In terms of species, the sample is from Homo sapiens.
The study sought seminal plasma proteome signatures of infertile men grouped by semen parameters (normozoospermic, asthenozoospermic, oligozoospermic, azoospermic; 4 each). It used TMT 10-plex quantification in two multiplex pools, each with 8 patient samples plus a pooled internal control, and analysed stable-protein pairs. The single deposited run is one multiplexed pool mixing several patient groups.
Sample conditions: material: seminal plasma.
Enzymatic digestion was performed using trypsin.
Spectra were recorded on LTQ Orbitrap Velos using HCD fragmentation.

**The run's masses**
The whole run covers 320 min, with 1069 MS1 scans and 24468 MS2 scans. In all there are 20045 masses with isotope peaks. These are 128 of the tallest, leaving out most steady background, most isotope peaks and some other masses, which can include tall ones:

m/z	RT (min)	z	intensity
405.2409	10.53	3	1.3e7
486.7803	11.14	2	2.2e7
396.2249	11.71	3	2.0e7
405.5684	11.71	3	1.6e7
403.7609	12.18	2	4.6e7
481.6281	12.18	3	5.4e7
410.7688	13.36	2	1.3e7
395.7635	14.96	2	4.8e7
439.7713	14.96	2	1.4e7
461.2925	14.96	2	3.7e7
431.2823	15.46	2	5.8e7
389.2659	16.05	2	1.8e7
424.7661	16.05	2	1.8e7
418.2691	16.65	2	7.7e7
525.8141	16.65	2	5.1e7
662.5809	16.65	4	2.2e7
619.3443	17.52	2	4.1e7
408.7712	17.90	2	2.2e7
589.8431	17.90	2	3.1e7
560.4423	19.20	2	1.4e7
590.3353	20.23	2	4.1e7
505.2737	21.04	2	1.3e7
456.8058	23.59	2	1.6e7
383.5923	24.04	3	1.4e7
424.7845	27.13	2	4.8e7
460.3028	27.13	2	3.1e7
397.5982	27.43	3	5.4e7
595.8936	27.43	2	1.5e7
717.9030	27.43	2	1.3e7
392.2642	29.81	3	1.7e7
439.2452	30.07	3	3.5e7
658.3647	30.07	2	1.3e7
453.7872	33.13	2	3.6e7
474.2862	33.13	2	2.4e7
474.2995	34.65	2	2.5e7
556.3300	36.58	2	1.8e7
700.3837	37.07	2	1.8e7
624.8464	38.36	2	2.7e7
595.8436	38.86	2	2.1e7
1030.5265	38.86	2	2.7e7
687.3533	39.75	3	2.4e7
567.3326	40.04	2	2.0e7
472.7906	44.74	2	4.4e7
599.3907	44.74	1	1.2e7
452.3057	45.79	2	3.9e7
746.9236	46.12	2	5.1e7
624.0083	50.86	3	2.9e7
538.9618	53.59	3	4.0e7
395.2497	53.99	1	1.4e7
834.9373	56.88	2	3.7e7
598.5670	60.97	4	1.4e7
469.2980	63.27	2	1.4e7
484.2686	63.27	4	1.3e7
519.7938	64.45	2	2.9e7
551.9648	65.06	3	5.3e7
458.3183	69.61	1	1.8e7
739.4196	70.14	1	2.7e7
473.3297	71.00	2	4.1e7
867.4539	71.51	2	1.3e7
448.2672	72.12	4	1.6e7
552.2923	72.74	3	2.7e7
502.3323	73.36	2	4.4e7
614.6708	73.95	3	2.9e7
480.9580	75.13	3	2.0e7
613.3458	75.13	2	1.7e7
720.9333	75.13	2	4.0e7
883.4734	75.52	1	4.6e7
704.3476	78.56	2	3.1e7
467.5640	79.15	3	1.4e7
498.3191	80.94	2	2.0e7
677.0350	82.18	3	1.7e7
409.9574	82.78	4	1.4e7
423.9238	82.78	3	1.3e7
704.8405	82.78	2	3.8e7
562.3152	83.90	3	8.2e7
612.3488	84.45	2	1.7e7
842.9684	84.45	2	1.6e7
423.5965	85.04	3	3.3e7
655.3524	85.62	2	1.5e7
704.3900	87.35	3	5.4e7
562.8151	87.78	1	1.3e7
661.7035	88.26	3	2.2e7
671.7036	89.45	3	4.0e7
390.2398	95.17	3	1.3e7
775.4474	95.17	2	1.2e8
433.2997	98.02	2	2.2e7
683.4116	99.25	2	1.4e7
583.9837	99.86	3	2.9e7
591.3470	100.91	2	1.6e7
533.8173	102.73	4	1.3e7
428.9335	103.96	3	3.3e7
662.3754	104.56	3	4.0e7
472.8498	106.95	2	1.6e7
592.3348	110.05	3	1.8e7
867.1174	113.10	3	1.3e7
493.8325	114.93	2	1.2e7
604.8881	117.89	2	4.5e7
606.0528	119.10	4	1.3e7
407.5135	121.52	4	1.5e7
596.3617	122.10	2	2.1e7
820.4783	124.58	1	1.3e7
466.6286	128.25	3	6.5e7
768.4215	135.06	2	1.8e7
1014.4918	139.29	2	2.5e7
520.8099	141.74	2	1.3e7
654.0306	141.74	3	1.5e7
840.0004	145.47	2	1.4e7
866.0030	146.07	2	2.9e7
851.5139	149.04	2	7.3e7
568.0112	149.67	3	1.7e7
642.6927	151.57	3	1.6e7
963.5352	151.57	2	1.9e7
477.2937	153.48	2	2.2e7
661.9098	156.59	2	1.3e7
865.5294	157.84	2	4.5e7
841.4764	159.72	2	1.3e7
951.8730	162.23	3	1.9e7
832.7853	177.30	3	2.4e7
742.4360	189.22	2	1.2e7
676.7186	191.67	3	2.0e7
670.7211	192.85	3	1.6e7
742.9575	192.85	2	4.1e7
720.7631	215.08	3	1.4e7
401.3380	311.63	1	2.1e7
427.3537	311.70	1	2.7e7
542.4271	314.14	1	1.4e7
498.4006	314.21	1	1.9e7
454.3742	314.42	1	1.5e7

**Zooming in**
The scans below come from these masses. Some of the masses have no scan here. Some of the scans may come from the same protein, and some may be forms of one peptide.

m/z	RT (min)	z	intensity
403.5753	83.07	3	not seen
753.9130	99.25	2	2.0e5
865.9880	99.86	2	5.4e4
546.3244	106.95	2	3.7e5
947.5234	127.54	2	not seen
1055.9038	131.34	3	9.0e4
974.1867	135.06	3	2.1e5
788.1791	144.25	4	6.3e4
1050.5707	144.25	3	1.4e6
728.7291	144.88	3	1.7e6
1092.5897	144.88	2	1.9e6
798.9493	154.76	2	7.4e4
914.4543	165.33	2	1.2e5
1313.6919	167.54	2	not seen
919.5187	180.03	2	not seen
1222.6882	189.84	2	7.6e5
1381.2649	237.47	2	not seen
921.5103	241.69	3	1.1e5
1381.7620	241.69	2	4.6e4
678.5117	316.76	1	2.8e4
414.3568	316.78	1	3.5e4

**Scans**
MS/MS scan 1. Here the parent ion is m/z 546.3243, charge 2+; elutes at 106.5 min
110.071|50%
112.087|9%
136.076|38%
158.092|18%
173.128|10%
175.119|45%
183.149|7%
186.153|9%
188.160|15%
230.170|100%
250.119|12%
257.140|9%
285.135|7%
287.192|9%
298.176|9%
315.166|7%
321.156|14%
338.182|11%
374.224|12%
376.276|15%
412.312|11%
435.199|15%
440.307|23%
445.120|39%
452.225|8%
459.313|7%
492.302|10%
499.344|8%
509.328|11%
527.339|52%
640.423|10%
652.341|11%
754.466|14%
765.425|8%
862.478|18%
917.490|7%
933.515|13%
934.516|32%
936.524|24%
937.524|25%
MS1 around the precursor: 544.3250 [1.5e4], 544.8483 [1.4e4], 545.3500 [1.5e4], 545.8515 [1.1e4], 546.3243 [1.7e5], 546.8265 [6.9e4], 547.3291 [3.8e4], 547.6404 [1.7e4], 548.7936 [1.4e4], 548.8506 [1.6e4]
Call: [TMT6plex]-PISINYR, confident, 99%
What each peak is:
110.071|50% <none>
112.087|9% <imm. R-NH3>
136.076|38% <imm. Y>
158.092|18% <y1-NH3>
173.128|10% <none>
175.119|45% <y1>
183.149|7% <none>
186.153|9% <none>
188.160|15% <none>
230.170|100% <intact tag>
250.119|12% <none>
257.140|9% <none>
285.135|7% <none>
287.192|9% <none>
298.176|9% <none>
315.166|7% <int. SIN>
321.156|14% <y2-NH3>
338.182|11% <y2>
374.224|12% <none>
376.276|15% <none>
412.312|11% <a2>
435.199|15% <y3-NH3>
440.307|23% <b2>
445.120|39% <none>
452.225|8% <y3>
459.313|7% <none>
492.302|10% <none>
499.344|8% <a3>
509.328|11% <b3-H2O>
527.339|52% <b3>
640.423|10% <b4>
652.341|11% <y5>
754.466|14% <b5>
765.425|8% <y6>
862.478|18% <none>
917.490|7% <none>
933.515|13% <none>
934.516|32% <none>
936.524|24% <none>
937.524|25% <none>

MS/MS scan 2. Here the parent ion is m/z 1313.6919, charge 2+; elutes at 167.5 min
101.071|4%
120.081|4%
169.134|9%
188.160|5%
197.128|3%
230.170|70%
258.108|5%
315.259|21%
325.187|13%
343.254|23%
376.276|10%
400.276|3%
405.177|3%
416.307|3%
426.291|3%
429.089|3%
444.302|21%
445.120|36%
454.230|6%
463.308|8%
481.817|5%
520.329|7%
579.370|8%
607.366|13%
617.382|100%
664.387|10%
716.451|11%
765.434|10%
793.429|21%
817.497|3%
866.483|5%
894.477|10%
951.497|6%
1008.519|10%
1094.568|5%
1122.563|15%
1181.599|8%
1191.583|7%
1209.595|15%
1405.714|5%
Call: [TMT6plex]-ITYGETGGNSPVQEFTVPGSK[TMT6plex], confident, 99%
What each peak is:
101.071|4% <imm. Q>
120.081|4% <imm. F>
169.134|9% <int. PV-CO>
188.160|5% <none>
197.128|3% <int. PV>
230.170|70% <intact tag>
258.108|5% <int. QE>
315.259|21% <a1>
325.187|13% <int. PVQ>
343.254|23% <b1>
376.276|10% <y1>
400.276|3% <none>
405.177|3% <int. QEF>
416.307|3% <a2>
426.291|3% <b2-H2O>
429.089|3% <none>
444.302|21% <b2>
445.120|36% <none>
454.230|6% <int. PVQE>
463.308|8% <y2>
481.817|5% <none>
520.329|7% <y3>
579.370|8% <a3>
607.366|13% <b3>
617.382|100% <y4>
664.387|10% <b4>
716.451|11% <y5>
765.434|10% <a5>
793.429|21% <b5>
817.497|3% <y6>
866.483|5% <a6>
894.477|10% <b6>
951.497|6% <b7>
1008.519|10% <b8>
1094.568|5% <a9>
1122.563|15% <b9>
1181.599|8% <a10>
1191.583|7% <b10-H2O>
1209.595|15% <b10>
1405.714|5% <b12>

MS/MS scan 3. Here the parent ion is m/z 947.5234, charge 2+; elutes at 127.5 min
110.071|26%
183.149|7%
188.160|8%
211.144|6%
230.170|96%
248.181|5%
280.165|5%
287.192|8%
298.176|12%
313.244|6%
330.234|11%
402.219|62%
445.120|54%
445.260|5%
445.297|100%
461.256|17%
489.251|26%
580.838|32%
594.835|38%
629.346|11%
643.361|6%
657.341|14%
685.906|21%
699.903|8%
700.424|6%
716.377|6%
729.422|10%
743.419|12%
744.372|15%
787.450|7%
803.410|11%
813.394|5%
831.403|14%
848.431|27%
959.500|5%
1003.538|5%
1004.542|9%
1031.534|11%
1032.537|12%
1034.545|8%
Call: [TMT6plex]-GDSPASSK[TMT6plex]PISINY, confident, 99%
What each peak is:
110.071|26% <none>
183.149|7% <none>
188.160|8% <none>
211.144|6% <none>
230.170|96% <intact tag>
248.181|5% <none>
280.165|5% <int. PIS-H2O>
287.192|8% <b1>
298.176|12% <int. PIS>
313.244|6% <none>
330.234|11% <none>
402.219|62% <b2>
445.120|54% <none>
445.260|5% <none>
445.297|100% <none>
461.256|17% <a3>
489.251|26% <b3>
580.838|32% <none>
594.835|38% <b8++>
629.346|11% <a5>
643.361|6% <b9++>
657.341|14% <b5>
685.906|21% <none>
699.903|8% <b10++>
700.424|6% <int. PASSK[TMT6plex]>
716.377|6% <a6>
729.422|10% <none>
743.419|12% <b11++>
744.372|15% <b6>
787.450|7% <none>
803.410|11% <a7>
813.394|5% <b7-H2O>
831.403|14% <b7>
848.431|27% <none>
959.500|5% <none>
1003.538|5% <none>
1004.542|9% <none>
1031.534|11% <none>
1032.537|12% <none>
1034.545|8% <none>

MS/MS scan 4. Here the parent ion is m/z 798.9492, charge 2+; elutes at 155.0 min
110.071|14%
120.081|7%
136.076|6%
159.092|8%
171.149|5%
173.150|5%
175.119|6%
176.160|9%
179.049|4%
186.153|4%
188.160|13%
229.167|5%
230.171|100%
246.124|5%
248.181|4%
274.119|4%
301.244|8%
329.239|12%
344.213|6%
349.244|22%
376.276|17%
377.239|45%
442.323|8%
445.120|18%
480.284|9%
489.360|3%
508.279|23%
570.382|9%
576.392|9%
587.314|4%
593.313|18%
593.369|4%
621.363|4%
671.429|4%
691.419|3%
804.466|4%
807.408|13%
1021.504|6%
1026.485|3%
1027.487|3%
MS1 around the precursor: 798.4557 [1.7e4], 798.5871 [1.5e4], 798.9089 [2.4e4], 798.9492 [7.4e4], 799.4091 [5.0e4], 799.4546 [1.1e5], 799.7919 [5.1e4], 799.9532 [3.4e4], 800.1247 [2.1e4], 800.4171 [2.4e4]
Call: [TMT6plex]-FTDVDVDSIK[TMT6plex], confident, 99%
What each peak is:
110.071|14% <none>
120.081|7% <imm. F>
136.076|6% <none>
159.092|8% <none>
171.149|5% <none>
173.150|5% <none>
175.119|6% <none>
176.160|9% <none>
179.049|4% <none>
186.153|4% <none>
188.160|13% <none>
229.167|5% <none>
230.171|100% <intact tag>
246.124|5% <none>
248.181|4% <none>
274.119|4% <none>
301.244|8% <none>
329.239|12% <none>
344.213|6% <none>
349.244|22% <a1>
376.276|17% <y1>
377.239|45% <b1>
442.323|8% <none>
445.120|18% <none>
480.284|9% <none>
489.360|3% <y2>
508.279|23% <none>
570.382|9% <none>
576.392|9% <y3>
587.314|4% <none>
593.313|18% <b3>
593.369|4% <none>
621.363|4% <none>
671.429|4% <none>
691.419|3% <y4>
804.466|4% <none>
807.408|13% <b5>
1021.504|6% <b7>
1026.485|3% <none>
1027.487|3% <none>

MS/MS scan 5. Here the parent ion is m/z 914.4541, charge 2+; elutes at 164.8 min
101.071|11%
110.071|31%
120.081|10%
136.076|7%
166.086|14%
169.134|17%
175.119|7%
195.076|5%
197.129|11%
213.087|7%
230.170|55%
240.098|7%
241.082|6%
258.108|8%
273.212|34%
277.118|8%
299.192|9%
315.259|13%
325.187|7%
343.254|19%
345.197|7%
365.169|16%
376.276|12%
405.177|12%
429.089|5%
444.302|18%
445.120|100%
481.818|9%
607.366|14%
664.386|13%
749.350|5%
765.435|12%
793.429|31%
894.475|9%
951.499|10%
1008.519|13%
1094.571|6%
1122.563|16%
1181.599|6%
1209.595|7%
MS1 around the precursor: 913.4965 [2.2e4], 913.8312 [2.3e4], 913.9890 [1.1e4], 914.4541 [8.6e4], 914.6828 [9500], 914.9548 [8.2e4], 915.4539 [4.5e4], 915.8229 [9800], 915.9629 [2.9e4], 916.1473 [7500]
Compared with scan 2, this peptide measures about 798.48 Da lighter. Shared peaks include scan 2's b3, b4, b5, b6, b7, b8, b9 and b10.
Call: [TMT6plex]-ITYGETGGNSPVQEF, confident, 99%
What each peak is:
101.071|11% <imm. Q>
110.071|31% <none>
120.081|10% <imm. F>
136.076|7% <imm. Y>
166.086|14% <y1>
169.134|17% <none>
175.119|7% <none>
195.076|5% <none>
197.129|11% <none>
213.087|7% <none>
230.170|55% <intact tag>
240.098|7% <none>
241.082|6% <none>
258.108|8% <none>
273.212|34% <none>
277.118|8% <y2-H2O>
299.192|9% <none>
315.259|13% <a1>
325.187|7% <int. PVQ>
343.254|19% <b1>
345.197|7% <none>
365.169|16% <none>
376.276|12% <none>
405.177|12% <y3-H2O>
429.089|5% <none>
444.302|18% <b2>
445.120|100% <none>
481.818|9% <none>
607.366|14% <b3>
664.386|13% <b4>
749.350|5% <none>
765.435|12% <a5>
793.429|31% <b5>
894.475|9% <b6>
951.499|10% <b7>
1008.519|13% <b8>
1094.571|6% <a9>
1122.563|16% <b9>
1181.599|6% <a10>
1209.595|7% <b10>

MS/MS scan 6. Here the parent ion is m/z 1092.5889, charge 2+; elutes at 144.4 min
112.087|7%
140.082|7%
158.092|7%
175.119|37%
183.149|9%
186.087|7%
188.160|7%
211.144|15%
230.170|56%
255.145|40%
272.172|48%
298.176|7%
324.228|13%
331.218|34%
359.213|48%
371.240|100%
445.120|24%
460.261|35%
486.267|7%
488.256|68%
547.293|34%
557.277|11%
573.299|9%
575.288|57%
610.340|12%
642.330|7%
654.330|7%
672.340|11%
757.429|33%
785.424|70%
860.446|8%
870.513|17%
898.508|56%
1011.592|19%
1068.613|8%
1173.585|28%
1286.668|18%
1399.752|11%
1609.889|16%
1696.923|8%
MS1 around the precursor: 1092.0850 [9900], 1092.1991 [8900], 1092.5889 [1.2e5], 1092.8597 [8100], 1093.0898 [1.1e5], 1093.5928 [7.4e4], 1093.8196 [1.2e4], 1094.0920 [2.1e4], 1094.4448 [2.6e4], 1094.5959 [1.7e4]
Call: [TMT6plex]-EESPLLIGQQSTVSDVPR, confident, 99%
What each peak is:
112.087|7% <imm. R-NH3>
140.082|7% <none>
158.092|7% <y1-NH3>
175.119|37% <y1>
183.149|9% <int. PL-CO>
186.087|7% <int. GQ>
188.160|7% <none>
211.144|15% <int. PL>
230.170|56% <intact tag>
255.145|40% <y2-NH3>
272.172|48% <y2>
298.176|7% <int. SPL>
324.228|13% <int. PLL>
331.218|34% <a1>
359.213|48% <b1>
371.240|100% <y3>
445.120|24% <none>
460.261|35% <a2>
486.267|7% <y4>
488.256|68% <b2>
547.293|34% <a3>
557.277|11% <b3-H2O>
573.299|9% <y5>
575.288|57% <b3>
610.340|12% <none>
642.330|7% <none>
654.330|7% <b4-H2O>
672.340|11% <b4>
757.429|33% <a5>
785.424|70% <b5>
860.446|8% <y8>
870.513|17% <a6>
898.508|56% <b6>
1011.592|19% <b7>
1068.613|8% <b8>
1173.585|28% <y11>
1286.668|18% <y12>
1399.752|11% <y13>
1609.889|16% <y15>
1696.923|8% <y16>

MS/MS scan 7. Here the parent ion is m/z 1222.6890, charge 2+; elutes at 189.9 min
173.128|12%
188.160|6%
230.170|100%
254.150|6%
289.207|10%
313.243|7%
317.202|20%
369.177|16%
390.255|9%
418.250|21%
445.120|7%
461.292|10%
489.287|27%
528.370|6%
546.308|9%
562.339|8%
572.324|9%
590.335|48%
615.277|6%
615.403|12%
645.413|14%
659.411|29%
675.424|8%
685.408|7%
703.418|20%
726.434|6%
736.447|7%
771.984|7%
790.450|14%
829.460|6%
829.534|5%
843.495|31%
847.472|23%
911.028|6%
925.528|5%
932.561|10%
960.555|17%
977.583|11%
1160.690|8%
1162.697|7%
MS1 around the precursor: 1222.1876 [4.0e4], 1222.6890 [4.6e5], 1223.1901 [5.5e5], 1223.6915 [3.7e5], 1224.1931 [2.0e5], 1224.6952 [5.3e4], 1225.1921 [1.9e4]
Call: [TMT6plex]-STATISGLK[TMT6plex]PGVDYTITVY, confident, 99%
What each peak is:
173.128|12% <none>
188.160|6% <none>
230.170|100% <intact tag>
254.150|6% <int. PGV>
289.207|10% <a1>
313.243|7% <none>
317.202|20% <b1>
369.177|16% <int. PGVD>
390.255|9% <a2>
418.250|21% <b2>
445.120|7% <none>
461.292|10% <a3>
489.287|27% <b3>
528.370|6% <int. GLK[TMT6plex]>
546.308|9% <none>
562.339|8% <a4>
572.324|9% <b4-H2O>
590.335|48% <b4>
615.277|6% <none>
615.403|12% <int. SGLK[TMT6plex]>
645.413|14% <none>
659.411|29% <b9++>
675.424|8% <a5>
685.408|7% <b5-H2O>
703.418|20% <b5>
726.434|6% <none>
736.447|7% <b11++>
771.984|7% <none>
790.450|14% <b6>
829.460|6% <b7-H2O>
829.534|5% <none>
843.495|31% <b13++>
847.472|23% <b7>
911.028|6% <none>
925.528|5% <none>
932.561|10% <a8>
960.555|17% <b8>
977.583|11% <none>
1160.690|8% <none>
1162.697|7% <none>

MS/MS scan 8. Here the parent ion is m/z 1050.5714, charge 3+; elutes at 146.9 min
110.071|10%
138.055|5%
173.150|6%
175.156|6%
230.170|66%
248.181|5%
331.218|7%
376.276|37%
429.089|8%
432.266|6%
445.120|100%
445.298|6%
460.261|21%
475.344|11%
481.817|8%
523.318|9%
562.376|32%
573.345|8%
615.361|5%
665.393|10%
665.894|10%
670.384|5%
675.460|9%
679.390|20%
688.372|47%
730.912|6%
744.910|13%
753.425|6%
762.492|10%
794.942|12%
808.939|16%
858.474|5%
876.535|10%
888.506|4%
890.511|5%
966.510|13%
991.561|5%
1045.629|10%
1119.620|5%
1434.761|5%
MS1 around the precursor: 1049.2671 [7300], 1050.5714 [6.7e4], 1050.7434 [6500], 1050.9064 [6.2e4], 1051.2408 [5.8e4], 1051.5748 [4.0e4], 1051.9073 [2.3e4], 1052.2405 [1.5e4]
Call: [TMT6plex]-TEIDK[TMT6plex]PSQMQVTDVQDNSISVK[TMT6plex], confident, 99%
What each peak is:
110.071|10% <none>
138.055|5% <none>
173.150|6% <none>
175.156|6% <none>
230.170|66% <intact tag>
248.181|5% <none>
331.218|7% <b1>
376.276|37% <y1>
429.089|8% <none>
432.266|6% <a2>
445.120|100% <none>
445.298|6% <none>
460.261|21% <b2>
475.344|11% <y2>
481.817|8% <none>
523.318|9% <b5++>
562.376|32% <y3>
573.345|8% <b3>
615.361|5% <b7++>
665.393|10% <none>
665.894|10% <none>
670.384|5% <b8-H2O++>
675.460|9% <y4>
679.390|20% <b8++>
688.372|47% <b4>
730.912|6% <none>
744.910|13% <b9++>
753.425|6% <none>
762.492|10% <y5>
794.942|12% <none>
808.939|16% <b10++>
858.474|5% <b11++>
876.535|10% <y6>
888.506|4% <none>
890.511|5% <none>
966.510|13% <b13++>
991.561|5% <y7>
1045.629|10% <b5>
1119.620|5% <y8>
1434.761|5% <y11>

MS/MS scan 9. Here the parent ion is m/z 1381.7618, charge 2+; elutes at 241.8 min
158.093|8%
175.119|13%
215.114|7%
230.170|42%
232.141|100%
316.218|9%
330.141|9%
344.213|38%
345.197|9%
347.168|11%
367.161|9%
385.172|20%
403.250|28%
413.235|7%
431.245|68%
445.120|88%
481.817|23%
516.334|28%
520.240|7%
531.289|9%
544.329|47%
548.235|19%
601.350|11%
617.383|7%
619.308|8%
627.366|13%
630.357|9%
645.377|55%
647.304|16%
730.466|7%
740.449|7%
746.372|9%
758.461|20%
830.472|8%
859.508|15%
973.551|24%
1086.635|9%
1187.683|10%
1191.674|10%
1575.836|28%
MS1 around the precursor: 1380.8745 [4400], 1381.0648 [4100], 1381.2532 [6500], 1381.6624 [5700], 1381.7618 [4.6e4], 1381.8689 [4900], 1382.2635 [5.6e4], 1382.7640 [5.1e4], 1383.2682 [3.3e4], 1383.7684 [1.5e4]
Call: [TMT6plex]-NSITLTNLTPGTEYVVSIVALN[Deamidated]GR, confident, 99%
What each peak is:
158.093|8% <y1-NH3>
175.119|13% <y1>
215.114|7% <y2-NH3>
230.170|42% <intact tag>
232.141|100% <y2>
316.218|9% <a1>
330.141|9% <y3-NH3>
344.213|38% <b1>
345.197|9% <none>
347.168|11% <y3>
367.161|9% <none>
385.172|20% <int. PGTE>
403.250|28% <a2>
413.235|7% <b2-H2O>
431.245|68% <b2>
445.120|88% <none>
481.817|23% <none>
516.334|28% <a3>
520.240|7% <none>
531.289|9% <y5>
544.329|47% <b3>
548.235|19% <int. PGTEY>
601.350|11% <none>
617.383|7% <a4>
619.308|8% <none>
627.366|13% <b4-H2O>
630.357|9% <y6>
645.377|55% <b4>
647.304|16% <int. PGTEYV>
730.466|7% <a5>
740.449|7% <b5-H2O>
746.372|9% <none>
758.461|20% <b5>
830.472|8% <y8>
859.508|15% <b6>
973.551|24% <b7>
1086.635|9% <b8>
1187.683|10% <b9>
1191.674|10% <y11>
1575.836|28% <y15>

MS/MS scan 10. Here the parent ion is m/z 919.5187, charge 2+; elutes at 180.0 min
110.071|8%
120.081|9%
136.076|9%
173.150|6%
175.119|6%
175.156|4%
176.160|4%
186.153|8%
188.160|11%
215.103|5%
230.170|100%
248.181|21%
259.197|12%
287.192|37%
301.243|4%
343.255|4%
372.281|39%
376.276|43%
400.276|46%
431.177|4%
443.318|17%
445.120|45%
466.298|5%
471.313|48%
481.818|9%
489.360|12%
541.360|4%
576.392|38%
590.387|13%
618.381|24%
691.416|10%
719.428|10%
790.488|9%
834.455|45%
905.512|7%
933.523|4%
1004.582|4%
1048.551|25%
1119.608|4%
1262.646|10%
Compared with scan 4, this peptide measures about 241.14 Da heavier. The peaks in common include scan 4's y1, y2, y3 and y4. Shifted by that mass: scan 4's b1 to 618.381 (b4 here), b3 to 834.455 (b6 here), b5 to 1048.551 (b8 here), b7 to 1262.646 (b10 here).
Call: [TMT6plex]-GLAFTDVDVDSIK[TMT6plex], confident, 99%
What each peak is:
110.071|8% <none>
120.081|9% <imm. F>
136.076|9% <none>
173.150|6% <none>
175.119|6% <none>
175.156|4% <none>
176.160|4% <none>
186.153|8% <none>
188.160|11% <none>
215.103|5% <int. DV>
230.170|100% <intact tag>
248.181|21% <none>
259.197|12% <a1>
287.192|37% <b1>
301.243|4% <none>
343.255|4% <none>
372.281|39% <a2>
376.276|43% <y1>
400.276|46% <b2>
431.177|4% <int. TDVD>
443.318|17% <a3>
445.120|45% <none>
466.298|5% <none>
471.313|48% <b3>
481.818|9% <none>
489.360|12% <y2>
541.360|4% <none>
576.392|38% <y3>
590.387|13% <a4>
618.381|24% <b4>
691.416|10% <y4>
719.428|10% <b5>
790.488|9% <y5>
834.455|45% <b6>
905.512|7% <y6>
933.523|4% <b7>
1004.582|4% <y7>
1048.551|25% <b8>
1119.608|4% <y8>
1262.646|10% <b10>

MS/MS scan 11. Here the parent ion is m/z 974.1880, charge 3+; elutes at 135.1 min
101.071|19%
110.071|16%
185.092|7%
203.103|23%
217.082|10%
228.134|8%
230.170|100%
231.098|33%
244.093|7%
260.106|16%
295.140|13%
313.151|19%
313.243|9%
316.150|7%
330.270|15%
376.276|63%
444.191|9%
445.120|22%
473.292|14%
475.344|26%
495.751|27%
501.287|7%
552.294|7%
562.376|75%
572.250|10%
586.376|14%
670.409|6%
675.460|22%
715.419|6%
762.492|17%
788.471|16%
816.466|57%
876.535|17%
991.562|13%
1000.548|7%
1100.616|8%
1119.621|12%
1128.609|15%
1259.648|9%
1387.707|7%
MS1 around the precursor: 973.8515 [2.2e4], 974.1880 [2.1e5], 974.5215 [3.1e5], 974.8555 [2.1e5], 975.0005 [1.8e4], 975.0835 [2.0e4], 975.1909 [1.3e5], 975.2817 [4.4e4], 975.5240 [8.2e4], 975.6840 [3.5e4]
Relative to scan 8, this peptide measures about 229.15 Da lighter. The peaks in common include that scan's y1, y2, y3, y4, y5, y6, y7 and y8. Moved by the same mass: scan 8's b5 to 816.466.
Call: TEIDK[TMT6plex]PSQMQVTDVQDNSISVK[TMT6plex], fairly confident, 90%
What each peak is:
101.071|19% <imm. Q>
110.071|16% <none>
185.092|7% <int. PS>
203.103|23% <a2>
217.082|10% <int. TD>
228.134|8% <int. QV>
230.170|100% <intact tag>
231.098|33% <b2>
244.093|7% <int. QD>
260.106|16% <int. QM>
295.140|13% <int. PSQ-H2O>
313.151|19% <int. PSQ>
313.243|9% <none>
316.150|7% <int. VTD>
330.270|15% <none>
376.276|63% <y1>
444.191|9% <int. PSQM>
445.120|22% <none>
473.292|14% <int. DK[TMT6plex]>
475.344|26% <y2>
495.751|27% <none>
501.287|7% <none>
552.294|7% <none>
562.376|75% <y3>
572.250|10% <int. PSQMQ>
586.376|14% <int. IDK[TMT6plex]>
670.409|6% <int. K[TMT6plex]PSQ>
675.460|22% <y4>
715.419|6% <int. EIDK[TMT6plex]>
762.492|17% <y5>
788.471|16% <a5>
816.466|57% <b5>
876.535|17% <y6>
991.562|13% <y7>
1000.548|7% <b7>
1100.616|8% <a8>
1119.621|12% <y8>
1128.609|15% <b8>
1259.648|9% <b9>
1387.707|7% <b10>

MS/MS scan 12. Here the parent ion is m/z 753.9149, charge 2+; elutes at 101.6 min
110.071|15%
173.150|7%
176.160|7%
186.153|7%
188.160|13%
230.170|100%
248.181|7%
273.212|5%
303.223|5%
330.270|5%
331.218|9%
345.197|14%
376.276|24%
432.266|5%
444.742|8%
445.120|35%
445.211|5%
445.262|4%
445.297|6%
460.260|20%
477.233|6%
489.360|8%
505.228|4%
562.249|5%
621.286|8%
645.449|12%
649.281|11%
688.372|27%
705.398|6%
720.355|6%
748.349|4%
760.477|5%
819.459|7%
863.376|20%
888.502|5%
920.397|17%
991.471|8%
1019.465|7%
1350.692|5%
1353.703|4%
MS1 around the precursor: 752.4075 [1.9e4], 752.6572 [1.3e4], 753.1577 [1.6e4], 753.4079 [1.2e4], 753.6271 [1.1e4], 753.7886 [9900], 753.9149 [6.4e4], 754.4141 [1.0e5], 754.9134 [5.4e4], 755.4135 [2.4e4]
Compared with scan 8, the neutral mass is about 1642.88 Da lighter. Shared peaks include that scan's b1, b2 and b4.
Call: [TMT6plex]-TEIDK[TMT6plex]PSQM, tentative, 50%
What each peak is:
110.071|15% <none>
173.150|7% <none>
176.160|7% <none>
186.153|7% <none>
188.160|13% <none>
230.170|100% <intact tag>
248.181|7% <none>
273.212|5% <none>
303.223|5% <a1>
330.270|5% <none>
331.218|9% <b1>
345.197|14% <none>
376.276|24% <none>
432.266|5% <a2>
444.742|8% <none>
445.120|35% <none>
445.211|5% <none>
445.262|4% <none>
445.297|6% <none>
460.260|20% <b2>
477.233|6% <none>
489.360|8% <none>
505.228|4% <none>
562.249|5% <none>
621.286|8% <none>
645.449|12% <none>
649.281|11% <none>
688.372|27% <b4>
705.398|6% <none>
720.355|6% <none>
748.349|4% <none>
760.477|5% <none>
819.459|7% <y5>
863.376|20% <none>
888.502|5% <none>
920.397|17% <none>
991.471|8% <none>
1019.465|7% <none>
1350.692|5% <none>
1353.703|4% <none>

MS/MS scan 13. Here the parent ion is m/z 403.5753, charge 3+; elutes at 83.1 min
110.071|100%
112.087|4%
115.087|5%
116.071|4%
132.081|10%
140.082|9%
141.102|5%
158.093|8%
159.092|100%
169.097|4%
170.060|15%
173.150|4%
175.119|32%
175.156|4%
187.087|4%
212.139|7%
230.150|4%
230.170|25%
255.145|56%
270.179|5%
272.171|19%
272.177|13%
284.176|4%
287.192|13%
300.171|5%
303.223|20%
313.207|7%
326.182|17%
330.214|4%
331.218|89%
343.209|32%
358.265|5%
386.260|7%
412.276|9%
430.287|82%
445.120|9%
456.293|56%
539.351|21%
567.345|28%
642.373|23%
Call: [TMT6plex]-TVHWIAPR, confident, 99%
What each peak is:
110.071|100% <imm. H>
112.087|4% <imm. R-NH3>
115.087|5% <none>
116.071|4% <none>
132.081|10% <none>
140.082|9% <none>
141.102|5% <int. AP-CO>
158.093|8% <y1-NH3>
159.092|100% <imm. W>
169.097|4% <int. AP>
170.060|15% <none>
173.150|4% <none>
175.119|32% <y1>
175.156|4% <none>
187.087|4% <none>
212.139|7% <none>
230.150|4% <none>
230.170|25% <intact tag>
255.145|56% <y2-NH3>
270.179|5% <none>
272.171|19% <y2>
272.177|13% <int. WI-CO>
284.176|4% <b3++>
287.192|13% <none>
300.171|5% <int. WI>
303.223|20% <a1>
313.207|7% <none>
326.182|17% <y3-NH3>
330.214|4% <none>
331.218|89% <b1>
343.209|32% <y3>
358.265|5% <none>
386.260|7% <none>
412.276|9% <b2-H2O>
430.287|82% <b2>
445.120|9% <none>
456.293|56% <y4>
539.351|21% <a3>
567.345|28% <b3>
642.373|23% <y5>

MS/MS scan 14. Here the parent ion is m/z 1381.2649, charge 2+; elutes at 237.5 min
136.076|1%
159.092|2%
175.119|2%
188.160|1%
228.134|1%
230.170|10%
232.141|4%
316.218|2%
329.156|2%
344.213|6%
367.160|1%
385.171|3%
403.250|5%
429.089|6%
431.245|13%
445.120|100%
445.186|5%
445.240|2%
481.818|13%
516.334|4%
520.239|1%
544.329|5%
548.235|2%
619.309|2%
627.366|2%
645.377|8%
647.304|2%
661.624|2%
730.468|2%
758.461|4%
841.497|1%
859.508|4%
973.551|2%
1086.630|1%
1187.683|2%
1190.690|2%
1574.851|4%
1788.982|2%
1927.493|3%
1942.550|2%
Compared with scan 9, this peptide measures about 0.99 Da lighter. Recurring here: that scan's b4, b5, b6, b7, b8, b9, y1 and y2. Shifted by that mass: scan 9's y11 to 1190.690, y15 to 1574.851.
Call: [TMT6plex]-NSITLTNLTPGTEYVVSIVALNGR, confident, 99%
What each peak is:
136.076|1% <imm. Y>
159.092|2% <none>
175.119|2% <y1>
188.160|1% <none>
228.134|1% <none>
230.170|10% <intact tag>
232.141|4% <y2>
316.218|2% <a1>
329.156|2% <y3-NH3>
344.213|6% <b1>
367.160|1% <none>
385.171|3% <int. PGTE>
403.250|5% <a2>
429.089|6% <none>
431.245|13% <b2>
445.120|100% <none>
445.186|5% <none>
445.240|2% <none>
481.818|13% <none>
516.334|4% <a3>
520.239|1% <none>
544.329|5% <b3>
548.235|2% <int. PGTEY>
619.309|2% <none>
627.366|2% <b4-H2O>
645.377|8% <b4>
647.304|2% <int. PGTEYV>
661.624|2% <none>
730.468|2% <a5>
758.461|4% <b5>
841.497|1% <b6-H2O>
859.508|4% <b6>
973.551|2% <b7>
1086.630|1% <b8>
1187.683|2% <b9>
1190.690|2% <y11>
1574.851|4% <y15>
1788.982|2% <y17>
1927.493|3% <none>
1942.550|2% <none>

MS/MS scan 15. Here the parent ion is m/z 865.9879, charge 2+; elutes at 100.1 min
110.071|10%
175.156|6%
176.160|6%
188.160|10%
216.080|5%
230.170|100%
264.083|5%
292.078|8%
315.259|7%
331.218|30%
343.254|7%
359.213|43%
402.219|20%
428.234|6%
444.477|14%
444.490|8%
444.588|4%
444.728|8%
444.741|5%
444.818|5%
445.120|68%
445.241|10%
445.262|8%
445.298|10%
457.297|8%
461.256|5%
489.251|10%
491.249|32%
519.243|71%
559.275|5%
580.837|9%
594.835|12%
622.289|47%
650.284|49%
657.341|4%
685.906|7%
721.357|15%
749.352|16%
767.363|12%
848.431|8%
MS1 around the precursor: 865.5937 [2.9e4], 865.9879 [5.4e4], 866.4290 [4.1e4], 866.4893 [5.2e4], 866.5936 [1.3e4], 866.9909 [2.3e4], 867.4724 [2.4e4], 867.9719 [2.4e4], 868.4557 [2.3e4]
Compared with scan 3, the neutral mass is about 163.07 Da lighter. Recurring here: scan 3's b2, b3, b5 and b8++.
Call: [TMT6plex]-GDSPASSK[TMT6plex]PISIN, tentative, 50%
What each peak is:
110.071|10% <none>
175.156|6% <none>
176.160|6% <none>
188.160|10% <none>
216.080|5% <none>
230.170|100% <intact tag>
264.083|5% <none>
292.078|8% <none>
315.259|7% <none>
331.218|30% <none>
343.254|7% <none>
359.213|43% <none>
402.219|20% <b2>
428.234|6% <none>
444.477|14% <none>
444.490|8% <none>
444.588|4% <none>
444.728|8% <none>
444.741|5% <none>
444.818|5% <none>
445.120|68% <none>
445.241|10% <none>
445.262|8% <none>
445.298|10% <none>
457.297|8% <none>
461.256|5% <a3>
489.251|10% <b3>
491.249|32% <none>
519.243|71% <none>
559.275|5% <none>
580.837|9% <none>
594.835|12% <b8++>
622.289|47% <none>
650.284|49% <none>
657.341|4% <b5>
685.906|7% <none>
721.357|15% <none>
749.352|16% <none>
767.363|12% <none>
848.431|8% <none>

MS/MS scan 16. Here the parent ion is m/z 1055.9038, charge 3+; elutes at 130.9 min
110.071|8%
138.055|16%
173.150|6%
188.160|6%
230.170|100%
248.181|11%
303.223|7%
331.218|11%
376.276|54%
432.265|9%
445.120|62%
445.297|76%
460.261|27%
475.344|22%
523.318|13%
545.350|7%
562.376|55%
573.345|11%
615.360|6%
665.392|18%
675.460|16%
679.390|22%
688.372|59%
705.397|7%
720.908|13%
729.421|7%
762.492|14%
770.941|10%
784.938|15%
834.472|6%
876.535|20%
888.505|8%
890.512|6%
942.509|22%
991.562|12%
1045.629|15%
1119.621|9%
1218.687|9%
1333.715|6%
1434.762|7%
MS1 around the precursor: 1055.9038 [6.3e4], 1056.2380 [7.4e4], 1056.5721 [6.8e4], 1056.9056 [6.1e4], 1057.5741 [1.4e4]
Compared with scan 8, this peptide measures about 16.00 Da heavier. Recurring here: that scan's y2, y3, y4, y5, y6, y7, y8 and y11.
Call: [TMT6plex]-TEIDK[TMT6plex]PSQM[Oxidation]QVTDVQDNSISVK[TMT6plex], confident, 99%
What each peak is:
110.071|8% <none>
138.055|16% <none>
173.150|6% <none>
188.160|6% <none>
230.170|100% <intact tag>
248.181|11% <none>
303.223|7% <a1>
331.218|11% <b1>
376.276|54% <y1>
432.265|9% <a2>
445.120|62% <none>
445.297|76% <none>
460.261|27% <b2>
475.344|22% <y2>
523.318|13% <b5++>
545.350|7% <a3>
562.376|55% <y3>
573.345|11% <b3>
615.360|6% <b7++>
665.392|18% <none>
675.460|16% <y4>
679.390|22% <b8++>
688.372|59% <b4>
705.397|7% <none>
720.908|13% <none>
729.421|7% <none>
762.492|14% <y5>
770.941|10% <none>
784.938|15% <none>
834.472|6% <none>
876.535|20% <y6>
888.505|8% <none>
890.512|6% <none>
942.509|22% <none>
991.562|12% <y7>
1045.629|15% <b5>
1119.621|9% <y8>
1218.687|9% <y9>
1333.715|6% <y10>
1434.762|7% <y11>

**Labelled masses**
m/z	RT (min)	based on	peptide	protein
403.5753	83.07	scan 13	[TMT6plex]-TVHWIAPR	FN1
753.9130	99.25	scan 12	[TMT6plex]-TEIDK[TMT6plex]PSQM (uncertain)	FN1, if the peptide is right
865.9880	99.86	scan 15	[TMT6plex]-GDSPASSK[TMT6plex]PISIN (uncertain)	FN1, if the peptide is right
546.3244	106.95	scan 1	[TMT6plex]-PISINYR	FN1
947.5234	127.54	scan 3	[TMT6plex]-GDSPASSK[TMT6plex]PISINY	FN1
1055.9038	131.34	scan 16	[TMT6plex]-TEIDK[TMT6plex]PSQM[Oxidation]QVTDVQDNSISVK[TMT6plex]	FN1
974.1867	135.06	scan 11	TEIDK[TMT6plex]PSQMQVTDVQDNSISVK[TMT6plex]	FN1
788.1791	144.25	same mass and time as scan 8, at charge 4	[TMT6plex]-TEIDK[TMT6plex]PSQMQVTDVQDNSISVK[TMT6plex]	FN1
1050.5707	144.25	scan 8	[TMT6plex]-TEIDK[TMT6plex]PSQMQVTDVQDNSISVK[TMT6plex]	FN1
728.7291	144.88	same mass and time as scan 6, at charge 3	[TMT6plex]-EESPLLIGQQSTVSDVPR	FN1
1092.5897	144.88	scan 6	[TMT6plex]-EESPLLIGQQSTVSDVPR	FN1
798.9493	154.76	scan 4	[TMT6plex]-FTDVDVDSIK[TMT6plex]	FN1
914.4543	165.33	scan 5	[TMT6plex]-ITYGETGGNSPVQEF	FN1
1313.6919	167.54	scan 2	[TMT6plex]-ITYGETGGNSPVQEFTVPGSK[TMT6plex]	FN1
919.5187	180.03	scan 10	[TMT6plex]-GLAFTDVDVDSIK[TMT6plex]	FN1
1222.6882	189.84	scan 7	[TMT6plex]-STATISGLK[TMT6plex]PGVDYTITVY	FN1
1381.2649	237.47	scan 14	[TMT6plex]-NSITLTNLTPGTEYVVSIVALNGR	FN1
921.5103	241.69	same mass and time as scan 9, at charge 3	[TMT6plex]-NSITLTNLTPGTEYVVSIVALN[Deamidated]GR	FN1
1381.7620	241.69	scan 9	[TMT6plex]-NSITLTNLTPGTEYVVSIVALN[Deamidated]GR	FN1
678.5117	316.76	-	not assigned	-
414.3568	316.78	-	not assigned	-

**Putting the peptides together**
- Scans 1, 2, 3, 4, 5, 6, 7, 8, 9, 10, 11, 13, 14 and 16: 11 peptides of Fibronectin (FN1, P02751). These scans cover residues 1466-1473, 1502-1543, 1571-1610, 1616-1652 and 1728-1740 of its 2477 residues. Scans 12 and 15 may belong here too.